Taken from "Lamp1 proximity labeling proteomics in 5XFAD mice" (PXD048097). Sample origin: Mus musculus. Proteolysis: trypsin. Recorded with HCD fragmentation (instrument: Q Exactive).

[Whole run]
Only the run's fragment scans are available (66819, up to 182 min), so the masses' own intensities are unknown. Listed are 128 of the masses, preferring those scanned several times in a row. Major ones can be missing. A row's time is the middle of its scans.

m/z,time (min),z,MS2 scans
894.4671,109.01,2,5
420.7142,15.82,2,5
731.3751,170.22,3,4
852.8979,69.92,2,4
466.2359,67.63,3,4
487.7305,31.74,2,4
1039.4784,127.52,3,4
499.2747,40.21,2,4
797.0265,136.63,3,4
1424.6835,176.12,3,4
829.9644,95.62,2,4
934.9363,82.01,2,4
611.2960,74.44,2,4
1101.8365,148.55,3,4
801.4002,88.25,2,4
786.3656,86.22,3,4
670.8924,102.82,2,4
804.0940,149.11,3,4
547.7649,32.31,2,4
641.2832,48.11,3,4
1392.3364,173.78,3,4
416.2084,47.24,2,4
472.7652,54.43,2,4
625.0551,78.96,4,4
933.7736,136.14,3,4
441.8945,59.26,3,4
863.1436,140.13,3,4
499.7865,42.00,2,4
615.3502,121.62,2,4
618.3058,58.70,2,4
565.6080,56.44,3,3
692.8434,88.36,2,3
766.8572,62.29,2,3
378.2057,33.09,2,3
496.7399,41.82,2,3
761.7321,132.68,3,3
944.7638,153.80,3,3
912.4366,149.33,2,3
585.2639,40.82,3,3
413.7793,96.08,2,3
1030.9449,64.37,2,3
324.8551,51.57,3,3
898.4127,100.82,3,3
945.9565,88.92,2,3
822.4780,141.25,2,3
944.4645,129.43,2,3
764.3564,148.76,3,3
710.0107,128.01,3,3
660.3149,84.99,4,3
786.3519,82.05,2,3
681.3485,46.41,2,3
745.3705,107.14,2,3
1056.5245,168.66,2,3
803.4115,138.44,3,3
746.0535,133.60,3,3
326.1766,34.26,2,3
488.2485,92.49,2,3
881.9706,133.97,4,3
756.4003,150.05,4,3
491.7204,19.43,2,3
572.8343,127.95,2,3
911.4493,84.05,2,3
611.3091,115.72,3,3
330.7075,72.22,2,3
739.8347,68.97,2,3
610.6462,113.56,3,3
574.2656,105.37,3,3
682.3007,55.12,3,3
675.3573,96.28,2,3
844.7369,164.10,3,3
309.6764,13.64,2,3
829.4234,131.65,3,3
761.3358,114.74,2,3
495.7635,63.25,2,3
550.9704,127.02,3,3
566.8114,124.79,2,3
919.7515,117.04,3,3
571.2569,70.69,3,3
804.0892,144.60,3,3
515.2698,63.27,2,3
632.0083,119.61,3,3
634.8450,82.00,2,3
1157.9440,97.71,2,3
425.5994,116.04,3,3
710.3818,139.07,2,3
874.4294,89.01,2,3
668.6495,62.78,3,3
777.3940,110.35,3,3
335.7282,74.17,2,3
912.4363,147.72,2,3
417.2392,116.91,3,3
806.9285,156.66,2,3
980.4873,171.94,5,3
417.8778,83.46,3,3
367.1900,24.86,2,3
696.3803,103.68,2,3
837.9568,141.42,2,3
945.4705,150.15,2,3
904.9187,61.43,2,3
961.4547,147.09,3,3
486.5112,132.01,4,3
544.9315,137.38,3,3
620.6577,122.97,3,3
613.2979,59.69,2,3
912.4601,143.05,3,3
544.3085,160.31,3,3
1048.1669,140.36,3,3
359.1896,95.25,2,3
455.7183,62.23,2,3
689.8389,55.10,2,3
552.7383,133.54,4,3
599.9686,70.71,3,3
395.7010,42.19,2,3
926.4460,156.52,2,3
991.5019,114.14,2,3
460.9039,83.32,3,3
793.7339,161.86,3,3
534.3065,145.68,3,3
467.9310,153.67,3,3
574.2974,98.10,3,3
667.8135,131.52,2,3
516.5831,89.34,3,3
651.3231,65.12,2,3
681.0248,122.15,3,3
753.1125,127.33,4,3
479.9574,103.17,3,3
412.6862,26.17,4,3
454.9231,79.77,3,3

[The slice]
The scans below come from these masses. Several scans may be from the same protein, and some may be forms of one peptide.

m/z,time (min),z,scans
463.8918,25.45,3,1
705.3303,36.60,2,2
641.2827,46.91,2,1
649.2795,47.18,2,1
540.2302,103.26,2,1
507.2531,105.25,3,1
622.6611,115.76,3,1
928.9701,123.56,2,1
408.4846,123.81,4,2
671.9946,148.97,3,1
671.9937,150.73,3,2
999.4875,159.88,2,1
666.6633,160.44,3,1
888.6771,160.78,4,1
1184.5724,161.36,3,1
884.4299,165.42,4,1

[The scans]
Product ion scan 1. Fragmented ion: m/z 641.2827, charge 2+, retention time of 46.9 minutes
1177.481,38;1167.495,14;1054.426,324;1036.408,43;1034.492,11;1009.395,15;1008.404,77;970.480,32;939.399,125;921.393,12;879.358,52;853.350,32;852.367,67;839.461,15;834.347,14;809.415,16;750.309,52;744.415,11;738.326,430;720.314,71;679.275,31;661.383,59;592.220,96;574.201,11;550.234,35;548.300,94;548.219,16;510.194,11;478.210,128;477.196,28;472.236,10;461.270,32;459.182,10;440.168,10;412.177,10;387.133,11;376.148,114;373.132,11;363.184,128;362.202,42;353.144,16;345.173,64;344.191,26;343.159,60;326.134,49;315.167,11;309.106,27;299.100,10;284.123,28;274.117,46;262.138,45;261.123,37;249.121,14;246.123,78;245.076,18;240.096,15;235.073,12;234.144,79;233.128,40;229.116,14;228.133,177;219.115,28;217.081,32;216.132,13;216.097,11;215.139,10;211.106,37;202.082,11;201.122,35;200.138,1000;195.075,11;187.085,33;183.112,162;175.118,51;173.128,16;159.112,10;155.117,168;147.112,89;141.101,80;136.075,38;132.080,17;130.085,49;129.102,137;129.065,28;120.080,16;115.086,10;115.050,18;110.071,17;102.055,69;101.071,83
Best hit: NIDSNPYDTDK
Reliability: firm, 99%
Could also be: nothing close
Marked peaks:
147.112	y1
262.138	y2
363.184	y3
478.210	y4
738.326	y6
852.367	y7
939.399	y8
1054.426	y9
228.133	b2
343.159	b3
129.102	y1-H2O
130.085	y1-NH3
345.173	y3-H2O
720.314	y6-H2O
921.393	y8-H2O
1036.408	y9-H2O
211.106	b2-NH3
326.134	b3-NH3
412.177	b4-H2O
200.138	a2
315.167	a3
201.122	int ID-CO
202.082	int SN
217.081	int DT
229.116	int ID
233.128	int PY-CO
261.123	int PY
376.148	int PYD
477.196	int PYDT
592.220	int PYDTD
136.075	imm(Y)

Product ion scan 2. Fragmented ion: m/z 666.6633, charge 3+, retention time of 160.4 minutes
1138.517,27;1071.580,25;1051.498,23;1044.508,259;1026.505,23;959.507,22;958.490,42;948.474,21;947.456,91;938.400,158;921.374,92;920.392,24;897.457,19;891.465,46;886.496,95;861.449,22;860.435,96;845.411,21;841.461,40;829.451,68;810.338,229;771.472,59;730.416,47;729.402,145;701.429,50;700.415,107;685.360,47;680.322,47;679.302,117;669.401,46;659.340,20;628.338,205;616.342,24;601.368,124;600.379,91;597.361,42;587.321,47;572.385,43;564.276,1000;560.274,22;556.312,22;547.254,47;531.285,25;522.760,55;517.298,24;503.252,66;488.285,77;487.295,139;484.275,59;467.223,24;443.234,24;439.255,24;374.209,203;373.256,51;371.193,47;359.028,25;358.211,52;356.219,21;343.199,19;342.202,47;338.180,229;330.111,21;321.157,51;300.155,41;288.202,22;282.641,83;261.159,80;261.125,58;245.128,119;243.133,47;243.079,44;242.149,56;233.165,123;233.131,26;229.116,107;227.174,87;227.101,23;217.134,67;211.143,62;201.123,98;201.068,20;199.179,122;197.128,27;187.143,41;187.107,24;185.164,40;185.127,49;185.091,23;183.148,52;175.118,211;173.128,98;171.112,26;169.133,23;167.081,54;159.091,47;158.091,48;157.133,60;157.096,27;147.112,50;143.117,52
Best hit: LLM(ox)LIEMSLQMDPEYR
Reliability: firm, 99%
Could also be: nothing close
Marked peaks:
175.118	y1
338.180	y2
467.223	y3
564.276	y4
282.641	y4++
679.302	y5
810.338	y6
938.400	y7
1138.517	y9
227.174	b2
374.209	b3
487.295	b4
600.379	b5
158.091	y1-NH3
321.157	y2-NH3
547.254	y4-NH3
920.392	y7-H2O
921.374	y7-NH3
199.179	a2
572.385	a5
173.128	int SL-CO
201.123	int SL
227.101	int PE
233.131	int LM(ox)-CO
242.149	int LQ
243.133	int IE
261.125	int LM(ox)
356.219	int LIE
503.252	int M(ox)LIE

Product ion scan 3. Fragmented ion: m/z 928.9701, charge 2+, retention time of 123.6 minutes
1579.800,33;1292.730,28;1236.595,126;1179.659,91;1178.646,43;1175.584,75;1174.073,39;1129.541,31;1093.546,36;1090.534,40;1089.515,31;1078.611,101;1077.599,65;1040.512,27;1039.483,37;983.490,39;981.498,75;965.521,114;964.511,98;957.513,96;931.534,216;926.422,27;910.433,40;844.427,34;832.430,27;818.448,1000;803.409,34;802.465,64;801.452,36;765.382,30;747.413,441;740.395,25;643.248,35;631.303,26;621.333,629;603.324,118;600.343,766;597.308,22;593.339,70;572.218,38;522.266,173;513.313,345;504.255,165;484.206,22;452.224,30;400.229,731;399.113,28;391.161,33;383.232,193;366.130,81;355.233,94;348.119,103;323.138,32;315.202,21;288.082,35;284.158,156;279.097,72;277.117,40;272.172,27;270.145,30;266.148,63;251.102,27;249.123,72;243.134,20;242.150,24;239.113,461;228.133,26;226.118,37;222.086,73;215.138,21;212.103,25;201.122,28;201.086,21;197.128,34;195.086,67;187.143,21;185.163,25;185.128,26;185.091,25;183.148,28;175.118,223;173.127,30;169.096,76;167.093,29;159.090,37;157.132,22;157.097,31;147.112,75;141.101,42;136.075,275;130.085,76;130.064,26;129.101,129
Best hit: THPSVVPGC(triox)IAFSLPQR
Reliability: good, 85%
Could also be: another sequence or form, speculative, 15%
Marked peaks:
175.118	y1
400.229	y3
513.313	y4
600.343	y5
747.413	y6
818.448	y7
931.534	y8
1236.595	y11
239.113	b2
522.266	b5
621.333	b6
1039.483	b10
504.255	b5-H2O
603.324	b6-H2O
593.339	a6
157.097	int PS-CO
157.132	int IA-CO
173.127	int SL-CO
185.091	int PS
185.128	int IA
197.128	int VP
201.122	int SL
226.118	int PQ
266.148	int PSV-H2O
284.158	int PSV

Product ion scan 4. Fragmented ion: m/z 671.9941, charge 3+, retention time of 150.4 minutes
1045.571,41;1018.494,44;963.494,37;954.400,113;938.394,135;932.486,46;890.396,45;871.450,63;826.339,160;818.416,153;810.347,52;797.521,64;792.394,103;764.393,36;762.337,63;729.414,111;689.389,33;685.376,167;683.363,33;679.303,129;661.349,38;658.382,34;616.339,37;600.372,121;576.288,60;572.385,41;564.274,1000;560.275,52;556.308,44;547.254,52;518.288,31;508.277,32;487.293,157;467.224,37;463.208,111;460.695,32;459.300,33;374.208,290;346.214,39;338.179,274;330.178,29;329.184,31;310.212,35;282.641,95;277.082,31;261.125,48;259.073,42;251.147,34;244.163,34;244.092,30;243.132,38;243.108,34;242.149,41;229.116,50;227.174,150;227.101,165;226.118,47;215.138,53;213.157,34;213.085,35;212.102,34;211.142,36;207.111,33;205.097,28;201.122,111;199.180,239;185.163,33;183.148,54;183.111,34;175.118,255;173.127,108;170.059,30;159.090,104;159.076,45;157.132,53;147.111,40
Relative to scan 2, this peptide measures about 15.99 Da heavier. Recurring here: scan 2's y1, y2, y3, y4, y4++, y5, y6 and y7.
Best hit: LLM(ox)LIEM(ox)SLQMDPEYR
Reliability: fair, 80%
Could also be: LLM(ox)LIEMSLQM(ox)DPEYR, speculative, 20%
Marked peaks under the best match:
175.118	y1
338.179	y2
467.224	y3
564.274	y4
282.641	y4++
679.303	y5
810.347	y6
938.394	y7
227.174	b2
374.208	b3
487.293	b4
600.372	b5
729.414	b6
963.494	b8
547.254	y4-NH3
460.695	y7-H2O++
310.212	b3-CH4SO
199.180	a2
346.214	a3
459.300	a4
572.385	a5
173.127	int SL-CO
183.111	int SL-H2O
201.122	int SL
213.085	int DP
215.138	int IE-CO
227.101	int PE
242.149	int LQ
243.132	int IE
259.073	int EM(ox)-H2O
261.125	int LM(ox)
277.082	int EM(ox)

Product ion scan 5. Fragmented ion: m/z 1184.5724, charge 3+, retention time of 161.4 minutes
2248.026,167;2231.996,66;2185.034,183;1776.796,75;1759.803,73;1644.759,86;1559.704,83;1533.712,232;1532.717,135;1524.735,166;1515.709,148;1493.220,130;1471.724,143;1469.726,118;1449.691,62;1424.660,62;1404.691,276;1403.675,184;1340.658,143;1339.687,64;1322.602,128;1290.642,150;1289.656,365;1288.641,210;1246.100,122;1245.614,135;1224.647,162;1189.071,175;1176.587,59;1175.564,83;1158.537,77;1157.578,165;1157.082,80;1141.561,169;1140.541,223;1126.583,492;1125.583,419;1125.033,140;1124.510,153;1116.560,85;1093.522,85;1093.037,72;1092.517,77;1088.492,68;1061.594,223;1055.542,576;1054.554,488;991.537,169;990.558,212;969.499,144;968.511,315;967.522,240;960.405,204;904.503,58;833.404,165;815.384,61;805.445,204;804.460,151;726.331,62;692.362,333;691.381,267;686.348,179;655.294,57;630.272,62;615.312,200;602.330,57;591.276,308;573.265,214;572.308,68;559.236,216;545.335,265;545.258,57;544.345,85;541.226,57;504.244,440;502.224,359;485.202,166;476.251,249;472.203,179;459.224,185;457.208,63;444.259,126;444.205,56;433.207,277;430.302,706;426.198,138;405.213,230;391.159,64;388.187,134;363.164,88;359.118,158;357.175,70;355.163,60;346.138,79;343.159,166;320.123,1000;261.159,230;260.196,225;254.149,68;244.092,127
Best hit: GDFLASLENDIKPAFGTNQEDYASYIM(ox)N(deam)GIIK
Reliability: good, 90%
Could also be: nothing close
Marked peaks:
260.196	y2
430.302	y4
545.335	y5
692.362	y6
805.445	y7
968.511	y8
1055.542	y9
1126.583	y10
1289.656	y11
1404.691	y12
1533.712	y13
1125.033	y20++
1189.071	y21++
1245.614	y22++
1424.660	y25++
1524.735	y27++
320.123	b3
433.207	b4
504.244	b5
591.276	b6
833.404	b8
1175.564	b11
1471.724	b14
476.251	y8-NH3++
991.537	y9-CH4SO
1515.709	y13-H2O
1644.759	y14-NH3
2185.034	y20-CH4SO
2231.996	y20-NH3
573.265	b6-H2O
686.348	b7-H2O
815.384	b8-H2O
1158.537	b11-NH3
405.213	a4
244.092	int EN
261.159	int FL
343.159	int NDI
357.175	int LEN
359.118	int END
444.205	int SLEN
444.259	int KPAF
472.203	int LEND
485.202	int YASY

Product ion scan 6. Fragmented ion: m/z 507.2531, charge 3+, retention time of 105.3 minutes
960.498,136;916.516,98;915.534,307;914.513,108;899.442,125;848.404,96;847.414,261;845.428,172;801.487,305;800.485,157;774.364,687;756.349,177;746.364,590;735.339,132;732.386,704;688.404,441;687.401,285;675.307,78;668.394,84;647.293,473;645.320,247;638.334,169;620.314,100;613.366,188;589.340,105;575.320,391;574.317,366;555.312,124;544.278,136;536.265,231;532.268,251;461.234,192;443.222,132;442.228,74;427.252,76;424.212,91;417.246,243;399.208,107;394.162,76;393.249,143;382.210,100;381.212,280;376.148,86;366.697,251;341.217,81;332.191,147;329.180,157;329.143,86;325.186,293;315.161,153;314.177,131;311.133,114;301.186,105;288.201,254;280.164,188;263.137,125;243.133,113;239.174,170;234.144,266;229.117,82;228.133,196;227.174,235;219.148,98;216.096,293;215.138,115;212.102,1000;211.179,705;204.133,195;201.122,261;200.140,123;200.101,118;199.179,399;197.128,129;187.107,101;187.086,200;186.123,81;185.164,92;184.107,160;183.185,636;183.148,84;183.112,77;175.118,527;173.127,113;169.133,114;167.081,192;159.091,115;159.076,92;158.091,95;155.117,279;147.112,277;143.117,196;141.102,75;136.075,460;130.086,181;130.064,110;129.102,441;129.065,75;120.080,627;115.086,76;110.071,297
Best hit: SQLSC(cam)VVVDDIER
Reliability: good, 90%
Could also be: nothing close
Marked peaks:
175.118	y1
417.246	y3
532.268	y4
647.293	y5
746.364	y6
845.428	y7
216.096	b2
329.180	b3
675.307	b6
774.364	b7
158.091	y1-NH3
301.186	a3
Probable second peptide in the scan: LLEAQIATGGIIDPVHSHR, charge 4, m/z 507.53; its peaks: b2 227.174, y3 399.208, b4 427.252, y4 536.265, b5 555.312, b6 668.394, y6 732.386, y7 847.414, y8 960.498

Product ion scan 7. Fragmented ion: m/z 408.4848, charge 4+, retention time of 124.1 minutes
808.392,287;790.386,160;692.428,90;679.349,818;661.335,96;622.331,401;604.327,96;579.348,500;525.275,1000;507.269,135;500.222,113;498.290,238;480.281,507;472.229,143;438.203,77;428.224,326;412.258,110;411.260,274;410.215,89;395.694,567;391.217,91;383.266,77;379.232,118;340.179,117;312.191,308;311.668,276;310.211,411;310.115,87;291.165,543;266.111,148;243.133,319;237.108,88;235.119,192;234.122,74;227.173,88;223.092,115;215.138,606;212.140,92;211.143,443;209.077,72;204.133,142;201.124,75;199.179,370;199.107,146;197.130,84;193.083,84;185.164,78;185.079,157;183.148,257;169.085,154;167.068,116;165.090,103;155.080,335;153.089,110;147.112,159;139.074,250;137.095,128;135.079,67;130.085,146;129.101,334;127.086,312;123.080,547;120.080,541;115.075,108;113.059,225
Best hit: TPLVSVLLEGPPHSGK
Reliability: firm, 99%
Could also be: nothing close
Marked peaks:
147.112	y1
204.133	y2
291.165	y3
428.224	y4
525.275	y5
622.331	y6
311.668	y6++
679.349	y7
340.179	y7++
808.392	y8
199.107	b2
312.191	b3
411.260	b4
498.290	b5
129.101	y1-H2O
130.085	y1-NH3
410.215	y4-H2O
507.269	y5-H2O
661.335	y7-H2O
790.386	y8-H2O
395.694	y8-H2O++
480.281	b5-H2O
579.348	b6-H2O
692.428	b7-H2O
383.266	a4
127.086	int GP-CO
155.080	int GP
183.148	int PL-CO
199.179	int LL-CO
211.143	int PL
215.138	int LE-CO
227.173	int LL
235.119	int PH
243.133	int LE
310.211	int PLV

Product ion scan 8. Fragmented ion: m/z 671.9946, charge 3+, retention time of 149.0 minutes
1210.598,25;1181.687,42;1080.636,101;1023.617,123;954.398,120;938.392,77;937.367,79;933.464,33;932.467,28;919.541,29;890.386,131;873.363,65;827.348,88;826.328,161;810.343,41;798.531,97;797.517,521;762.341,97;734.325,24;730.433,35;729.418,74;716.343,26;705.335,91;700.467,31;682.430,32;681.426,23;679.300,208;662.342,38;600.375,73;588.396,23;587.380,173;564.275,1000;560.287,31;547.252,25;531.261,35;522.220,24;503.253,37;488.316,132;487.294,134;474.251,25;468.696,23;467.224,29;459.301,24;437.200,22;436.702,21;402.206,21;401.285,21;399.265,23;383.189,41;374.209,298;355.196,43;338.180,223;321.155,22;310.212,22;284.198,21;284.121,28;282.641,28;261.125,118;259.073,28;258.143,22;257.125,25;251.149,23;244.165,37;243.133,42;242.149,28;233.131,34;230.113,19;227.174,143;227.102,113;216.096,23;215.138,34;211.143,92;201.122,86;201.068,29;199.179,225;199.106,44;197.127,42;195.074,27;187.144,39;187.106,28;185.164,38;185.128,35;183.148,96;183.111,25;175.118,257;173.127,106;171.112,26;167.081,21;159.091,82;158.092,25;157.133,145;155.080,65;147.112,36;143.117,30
Relative to scan 2, this peptide measures about 15.99 Da heavier. Recurring here: scan 2's b4, b5, y1, y2, y3, y4, y4++ and y5. Moved by the same mass: scan 2's y6 to 826.328, y7 to 954.398.
Best hit: LLM(ox)LIEMSLQM(ox)DPEYR
Reliability: good, 95%
Could also be: nothing close
Marked peaks:
175.118	y1
338.180	y2
467.224	y3
564.275	y4
282.641	y4++
679.300	y5
826.328	y6
954.398	y7
227.174	b2
374.209	b3
487.294	b4
600.375	b5
729.418	b6
158.092	y1-NH3
321.155	y2-NH3
547.252	y4-NH3
762.341	y6-CH4SO
937.367	y7-NH3
468.696	y7-H2O++
310.212	b3-CH4SO
199.179	a2
459.301	a4
173.127	int SL-CO
183.111	int SL-H2O
199.106	int PE-CO
201.122	int SL
215.138	int IE-CO
227.102	int PE
233.131	int LM(ox)-CO
243.133	int IE
261.125	int LM(ox)
503.253	int M(ox)LIE
Probable second peptide in the scan: ALGGASGGYTTGPEPLVSLLR, charge 3, m/z 672.70; its peaks: b2 185.128, b3 242.149, y3 401.285, y4 488.316, y5 587.380, y6 700.467, y7 797.517, y9 1023.617, y10 1080.636, y11 1181.687

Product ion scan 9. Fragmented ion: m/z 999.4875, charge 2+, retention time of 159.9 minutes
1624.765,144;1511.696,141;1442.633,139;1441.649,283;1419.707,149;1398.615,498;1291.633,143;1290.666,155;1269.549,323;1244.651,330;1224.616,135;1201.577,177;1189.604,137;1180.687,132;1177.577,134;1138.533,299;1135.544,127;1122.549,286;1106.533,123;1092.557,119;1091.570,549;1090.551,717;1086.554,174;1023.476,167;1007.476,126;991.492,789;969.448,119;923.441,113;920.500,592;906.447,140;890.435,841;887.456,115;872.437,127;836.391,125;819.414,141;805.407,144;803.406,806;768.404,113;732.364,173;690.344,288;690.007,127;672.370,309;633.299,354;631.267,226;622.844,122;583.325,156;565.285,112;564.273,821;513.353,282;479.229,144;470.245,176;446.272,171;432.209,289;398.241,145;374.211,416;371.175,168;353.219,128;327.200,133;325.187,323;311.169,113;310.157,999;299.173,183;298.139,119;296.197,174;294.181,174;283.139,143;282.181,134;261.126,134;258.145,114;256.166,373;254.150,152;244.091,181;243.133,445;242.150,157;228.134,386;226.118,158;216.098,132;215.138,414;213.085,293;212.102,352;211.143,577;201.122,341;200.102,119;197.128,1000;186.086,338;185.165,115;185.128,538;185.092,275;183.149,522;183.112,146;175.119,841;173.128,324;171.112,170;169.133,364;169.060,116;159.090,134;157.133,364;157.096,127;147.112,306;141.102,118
The same neutral mass as scan 2, in a different charge state. The peaks in common include scan 2's b3, y1, y4 and y9.
Best hit: LLM(ox)LIEMSLQMDPEYR
Reliability: good, 90%
Could also be: nothing close
Marked peaks:
175.119	y1
564.273	y4
1138.533	y9
1269.549	y10
1398.615	y11
1511.696	y12
1624.765	y13
374.211	b3

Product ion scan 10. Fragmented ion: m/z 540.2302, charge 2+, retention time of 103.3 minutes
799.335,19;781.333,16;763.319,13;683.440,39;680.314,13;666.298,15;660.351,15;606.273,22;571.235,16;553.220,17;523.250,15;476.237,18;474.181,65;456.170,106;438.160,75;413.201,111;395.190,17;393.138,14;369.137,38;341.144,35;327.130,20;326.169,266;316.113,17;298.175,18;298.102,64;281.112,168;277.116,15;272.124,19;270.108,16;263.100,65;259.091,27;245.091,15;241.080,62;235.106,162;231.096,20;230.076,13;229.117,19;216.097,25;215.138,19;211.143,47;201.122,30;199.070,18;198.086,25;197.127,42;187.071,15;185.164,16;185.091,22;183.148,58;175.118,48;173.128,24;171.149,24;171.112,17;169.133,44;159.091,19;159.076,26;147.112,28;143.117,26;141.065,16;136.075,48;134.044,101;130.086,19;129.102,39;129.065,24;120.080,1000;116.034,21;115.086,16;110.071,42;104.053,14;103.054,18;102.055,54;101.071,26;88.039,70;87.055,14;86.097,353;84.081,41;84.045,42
Best hit: EEGASPLDFD
Reliability: firm, 99%
Could also be: nothing close
Marked peaks:
134.044	y1
281.112	y2
606.273	y5
259.091	b2
316.113	b3
474.181	b5
571.235	b6
799.335	b8
116.034	y1-H2O
263.100	y2-H2O
241.080	b2-H2O
298.102	b3-H2O
369.137	b4-H2O
456.170	b5-H2O
553.220	b6-H2O
781.333	b8-H2O
102.055	a1
231.096	a2
101.071	int GA-CO
129.065	int GA
141.065	int AS-H2O
159.076	int AS
183.148	int PL-CO
185.091	int SP
187.071	int EG
198.086	int GAS-H2O
201.122	int LD-CO
211.143	int PL
216.097	int GAS
229.117	int LD
298.175	int SPL
326.169	int PLD
413.201	int SPLD
84.045	imm(E-H2O)
86.097	imm(L/I)
88.039	imm(D)
120.080	imm(F)

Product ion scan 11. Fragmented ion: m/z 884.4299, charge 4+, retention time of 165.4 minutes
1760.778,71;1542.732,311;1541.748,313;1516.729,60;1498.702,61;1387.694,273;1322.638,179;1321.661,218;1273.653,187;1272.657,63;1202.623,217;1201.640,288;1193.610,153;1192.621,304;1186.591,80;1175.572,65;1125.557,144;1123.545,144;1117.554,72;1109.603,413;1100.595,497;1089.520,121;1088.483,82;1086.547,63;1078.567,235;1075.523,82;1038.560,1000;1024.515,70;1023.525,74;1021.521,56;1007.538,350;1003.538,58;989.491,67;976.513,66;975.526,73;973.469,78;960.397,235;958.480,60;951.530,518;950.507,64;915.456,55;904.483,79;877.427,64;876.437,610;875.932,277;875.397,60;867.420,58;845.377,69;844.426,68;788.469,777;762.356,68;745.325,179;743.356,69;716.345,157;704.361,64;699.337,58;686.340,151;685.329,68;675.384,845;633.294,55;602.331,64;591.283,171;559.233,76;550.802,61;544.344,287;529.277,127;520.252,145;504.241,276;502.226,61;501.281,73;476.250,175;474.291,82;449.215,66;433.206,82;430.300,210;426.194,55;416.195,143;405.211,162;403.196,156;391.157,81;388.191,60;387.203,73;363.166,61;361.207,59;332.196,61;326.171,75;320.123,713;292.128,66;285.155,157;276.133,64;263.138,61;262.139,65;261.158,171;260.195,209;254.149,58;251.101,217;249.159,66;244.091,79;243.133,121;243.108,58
Against scan 5, this peptide measures about 17.00 Da lighter. Recurring here: that scan's b3, b4, b5, y2 and y4. Shifted by that mass: scan 5's y9 to 1038.560, y10 to 1109.603, y11 to 1272.657, y12 to 1387.694, y13 to 1516.729.
Best hit: GDFLASLENDIKPAFGTNQEDYASYIMNGIIK
Reliability: firm, 99%
Could also be: nothing close
Marked peaks:
260.195	y2
430.300	y4
544.344	y5
675.384	y6
788.469	y7
951.530	y8
1038.560	y9
1109.603	y10
1272.657	y11
1387.694	y12
1516.729	y13
320.123	b3
433.206	b4
504.241	b5
704.361	b7
1542.732	y28-H2O++
292.128	a3
405.211	a4
476.250	a5
243.108	int NQ
243.133	int LE
244.091	int EN
251.101	int SY
261.158	int FL
276.133	int AFG
285.155	int NGI
332.196	int FLA
416.195	int IMNG

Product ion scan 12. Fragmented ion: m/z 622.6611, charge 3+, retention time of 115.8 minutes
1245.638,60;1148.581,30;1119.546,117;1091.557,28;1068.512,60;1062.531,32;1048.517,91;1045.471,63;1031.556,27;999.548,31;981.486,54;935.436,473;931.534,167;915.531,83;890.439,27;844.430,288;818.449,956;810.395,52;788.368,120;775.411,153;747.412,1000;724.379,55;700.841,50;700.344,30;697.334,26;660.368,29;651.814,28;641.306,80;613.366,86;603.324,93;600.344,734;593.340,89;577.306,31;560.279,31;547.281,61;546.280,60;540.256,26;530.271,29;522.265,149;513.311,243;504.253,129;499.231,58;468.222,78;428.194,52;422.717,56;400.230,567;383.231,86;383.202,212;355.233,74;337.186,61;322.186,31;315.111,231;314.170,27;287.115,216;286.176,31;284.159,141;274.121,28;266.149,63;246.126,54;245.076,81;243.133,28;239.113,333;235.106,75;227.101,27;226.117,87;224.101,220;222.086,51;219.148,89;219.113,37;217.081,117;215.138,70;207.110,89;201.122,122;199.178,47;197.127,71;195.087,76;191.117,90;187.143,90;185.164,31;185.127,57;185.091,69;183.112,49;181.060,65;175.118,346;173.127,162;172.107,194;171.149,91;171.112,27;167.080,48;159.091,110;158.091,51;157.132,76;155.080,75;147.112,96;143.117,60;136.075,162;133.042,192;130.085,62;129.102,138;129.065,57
Relative to scan 3, this peptide measures about 9.04 Da heavier. The peaks in common include scan 3's b5, y1, y3, y4, y5, y6, y7 and y8. Shifted by that mass: that scan's b10 to 1048.517, y11 to 1245.638.
Best hit: THPSVVPGC(cam)IAFSLPQR
Reliability: firm, 99%
Could also be: nothing close
Marked peaks:
175.118	y1
400.230	y3
513.311	y4
600.344	y5
747.412	y6
818.449	y7
931.534	y8
1091.557	y9
546.280	y9++
1148.581	y10
1245.638	y11
239.113	b2
522.265	b5
775.411	b8
935.436	b9
468.222	b9++
1048.517	b10
1119.546	b11
560.279	b11++
158.091	y1-NH3
383.202	y3-NH3
504.253	b5-H2O
603.324	b6-H2O
155.080	int PG
157.132	int IA-CO
167.080	int PS-H2O
173.127	int SL-CO
183.112	int SL-H2O
185.091	int PS
185.127	int IA
191.117	int AF-CO
197.127	int VP
201.122	int SL
207.110	int FS-CO
219.113	int AF
226.117	int PQ
235.106	int FS
246.126	int C(cam)I-CO
266.149	int PSV-H2O
274.121	int C(cam)I
284.159	int PSV
286.176	int SVV
315.111	int PGC(cam)
383.231	int PSVV
428.194	int PGC(cam)I
499.231	int PGC(cam)IA
133.042	imm(C(cam))

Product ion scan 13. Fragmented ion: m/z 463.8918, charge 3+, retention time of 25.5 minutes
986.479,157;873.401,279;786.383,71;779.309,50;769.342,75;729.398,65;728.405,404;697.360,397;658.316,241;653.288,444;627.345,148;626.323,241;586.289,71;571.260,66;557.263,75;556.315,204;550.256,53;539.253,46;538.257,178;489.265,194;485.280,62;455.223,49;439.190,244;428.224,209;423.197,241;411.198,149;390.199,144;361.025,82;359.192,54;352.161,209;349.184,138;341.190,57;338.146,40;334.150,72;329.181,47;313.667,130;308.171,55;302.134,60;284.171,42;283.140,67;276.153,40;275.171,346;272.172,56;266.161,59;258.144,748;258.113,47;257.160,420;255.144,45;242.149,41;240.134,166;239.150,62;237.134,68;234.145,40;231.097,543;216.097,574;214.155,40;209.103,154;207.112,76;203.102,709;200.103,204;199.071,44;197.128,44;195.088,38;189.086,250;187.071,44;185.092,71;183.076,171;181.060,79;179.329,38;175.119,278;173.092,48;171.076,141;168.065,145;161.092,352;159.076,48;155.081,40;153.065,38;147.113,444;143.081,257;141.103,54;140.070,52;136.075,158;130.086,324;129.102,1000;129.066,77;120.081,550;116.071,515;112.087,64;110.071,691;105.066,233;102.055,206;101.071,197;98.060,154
Best hit: STSQLSQTESGHK
Reliability: firm, 99%
Could also be: nothing close
Marked peaks:
147.113	y1
284.171	y2
341.190	y3
428.224	y4
557.263	y5
658.316	y6
786.383	y7
873.401	y8
986.479	y9
189.086	b2
129.102	y1-H2O
130.086	y1-NH3
266.161	y2-H2O
411.198	y4-NH3
539.253	y5-H2O
769.342	y7-NH3
171.076	b2-H2O
258.113	b3-H2O
586.289	b6-H2O
161.092	a2
329.181	int SQL
101.071	imm(Q)
102.055	imm(E)
110.071	imm(H)

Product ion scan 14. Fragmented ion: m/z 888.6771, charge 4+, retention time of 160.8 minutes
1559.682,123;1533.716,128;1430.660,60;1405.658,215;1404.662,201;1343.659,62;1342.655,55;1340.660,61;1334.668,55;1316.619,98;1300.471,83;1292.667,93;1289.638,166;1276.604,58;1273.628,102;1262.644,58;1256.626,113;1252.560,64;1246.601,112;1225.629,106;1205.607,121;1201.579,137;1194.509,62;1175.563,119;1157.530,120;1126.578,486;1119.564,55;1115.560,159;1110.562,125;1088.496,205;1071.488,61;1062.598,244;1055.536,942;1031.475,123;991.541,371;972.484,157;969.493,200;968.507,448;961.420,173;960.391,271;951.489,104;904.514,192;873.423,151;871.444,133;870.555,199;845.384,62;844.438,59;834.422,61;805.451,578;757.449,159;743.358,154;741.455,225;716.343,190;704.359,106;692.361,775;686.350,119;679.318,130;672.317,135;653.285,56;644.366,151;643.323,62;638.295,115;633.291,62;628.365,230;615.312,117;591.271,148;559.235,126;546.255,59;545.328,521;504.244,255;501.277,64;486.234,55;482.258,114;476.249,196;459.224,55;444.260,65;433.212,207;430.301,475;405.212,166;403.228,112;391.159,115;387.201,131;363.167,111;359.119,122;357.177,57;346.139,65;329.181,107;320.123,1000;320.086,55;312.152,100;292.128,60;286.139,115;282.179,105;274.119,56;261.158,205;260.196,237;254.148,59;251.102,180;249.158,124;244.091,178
Same neutral mass as scan 5, in a different charge state. Recurring here: that scan's y6, y7, y8, y9, y10, y11, y12 and y13.
Best hit: GDFLASLENDIKPAFGTNQEDYASYIM(ox)N(deam)GIIK
Reliability: firm, 99%
Could also be: nothing close
Marked peaks:
260.196	y2
430.301	y4
545.328	y5
692.361	y6
805.451	y7
403.228	y7++
968.507	y8
1055.536	y9
1126.578	y10
1289.638	y11
1404.662	y12
1533.716	y13
320.123	b3
433.212	b4
504.244	b5
591.271	b6
704.359	b7
1175.563	b11
1430.660	b26++
628.365	y6-CH4SO
904.514	y8-CH4SO
951.489	y8-NH3
476.249	y8-NH3++
991.541	y9-CH4SO
1340.660	y12-CH4SO
486.234	b5-H2O
686.350	b7-H2O
1157.530	b11-H2O
643.323	b12-H2O++
292.128	a3
405.212	a4
244.091	int EN
251.102	int SY
261.158	int FL
286.139	int N(deam)GI
357.177	int LEN
359.119	int END
444.260	int KPAF
1405.658	y12 isotope

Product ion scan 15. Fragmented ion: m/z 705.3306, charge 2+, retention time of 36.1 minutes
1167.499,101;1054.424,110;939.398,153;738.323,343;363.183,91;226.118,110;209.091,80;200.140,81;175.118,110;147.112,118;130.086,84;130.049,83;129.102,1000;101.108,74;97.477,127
Relative to scan 1, this peptide measures about 128.10 Da heavier. The peaks in common include that scan's y1, y3, y6, y8 and y9.
Best hit: KNIDSNPYDTDK
Reliability: firm, 99%
Could also be: nothing close
Marked peaks:
147.112	y1
363.183	y3
738.323	y6
939.398	y8
1054.424	y9
1167.499	y10
129.102	y1-H2O
130.086	y1-NH3
226.118	b2-NH3
101.108	a1

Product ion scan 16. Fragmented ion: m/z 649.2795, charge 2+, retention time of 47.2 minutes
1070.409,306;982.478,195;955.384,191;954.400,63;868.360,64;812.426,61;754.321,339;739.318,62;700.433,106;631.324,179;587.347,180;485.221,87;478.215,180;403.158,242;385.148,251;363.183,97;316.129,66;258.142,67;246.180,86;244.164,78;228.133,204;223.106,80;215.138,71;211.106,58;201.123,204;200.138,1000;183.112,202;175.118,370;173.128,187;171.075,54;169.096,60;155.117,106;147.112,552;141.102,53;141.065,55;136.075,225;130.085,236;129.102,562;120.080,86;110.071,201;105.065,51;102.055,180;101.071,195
Compared with scan 1, the neutral mass is about 15.99 Da heavier. Shared peaks include that scan's b2, y1, y3 and y4. Shifted by that mass: that scan's y6 to 754.321, y7 to 868.360, y8 to 955.384, y9 to 1070.409.
Best hit: NIDSNP(ox)YDTDK
Reliability: fair, 75%
Could also be: another sequence or form, speculative, 25%
Marked peaks:
147.112	y1
363.183	y3
478.215	y4
754.321	y6
868.360	y7
955.384	y8
1070.409	y9
228.133	b2
129.102	y1-H2O
130.085	y1-NH3
211.106	b2-NH3
200.138	a2
136.075	imm(Y)

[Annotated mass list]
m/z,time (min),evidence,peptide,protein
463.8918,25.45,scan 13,STSQLSQTESGHK,Rims1
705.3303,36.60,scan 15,KNIDSNPYDTDK,Nsf
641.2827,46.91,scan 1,NIDSNPYDTDK,Nsf
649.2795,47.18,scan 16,NIDSNP(ox)YDTDK (uncertain),"Nsf, if the peptide is right"
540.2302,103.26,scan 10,EEGASPLDFD,Nsf
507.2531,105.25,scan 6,SQLSC(cam)VVVDDIER,Nsf
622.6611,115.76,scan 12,THPSVVPGC(cam)IAFSLPQR,Nsf
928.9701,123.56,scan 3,THPSVVPGC(triox)IAFSLPQR,Nsf
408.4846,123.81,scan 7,TPLVSVLLEGPPHSGK,Nsf
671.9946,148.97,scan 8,LLM(ox)LIEMSLQM(ox)DPEYR,Nsf
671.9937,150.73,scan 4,LLM(ox)LIEM(ox)SLQMDPEYR (site uncertain),Nsf
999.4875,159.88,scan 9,LLM(ox)LIEMSLQMDPEYR,Nsf
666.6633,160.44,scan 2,LLM(ox)LIEMSLQMDPEYR,Nsf
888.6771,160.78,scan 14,GDFLASLENDIKPAFGTNQEDYASYIM(ox)N(deam)GIIK,Nsf
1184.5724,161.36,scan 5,GDFLASLENDIKPAFGTNQEDYASYIM(ox)N(deam)GIIK,Nsf
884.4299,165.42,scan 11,GDFLASLENDIKPAFGTNQEDYASYIMNGIIK,Nsf

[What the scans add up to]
- Scans 1, 2, 3, 4, 5, 6, 7, 8, 9, 10, 11, 12, 14 and 15: 8 peptides of Vesicle-fusing ATPase (Nsf, P46460). These scans cover residues 51-67, 105-116, 478-509, 534-549, 595-607, 710-725 and 735-744 of its 744 residues. Scan 16 may belong here too.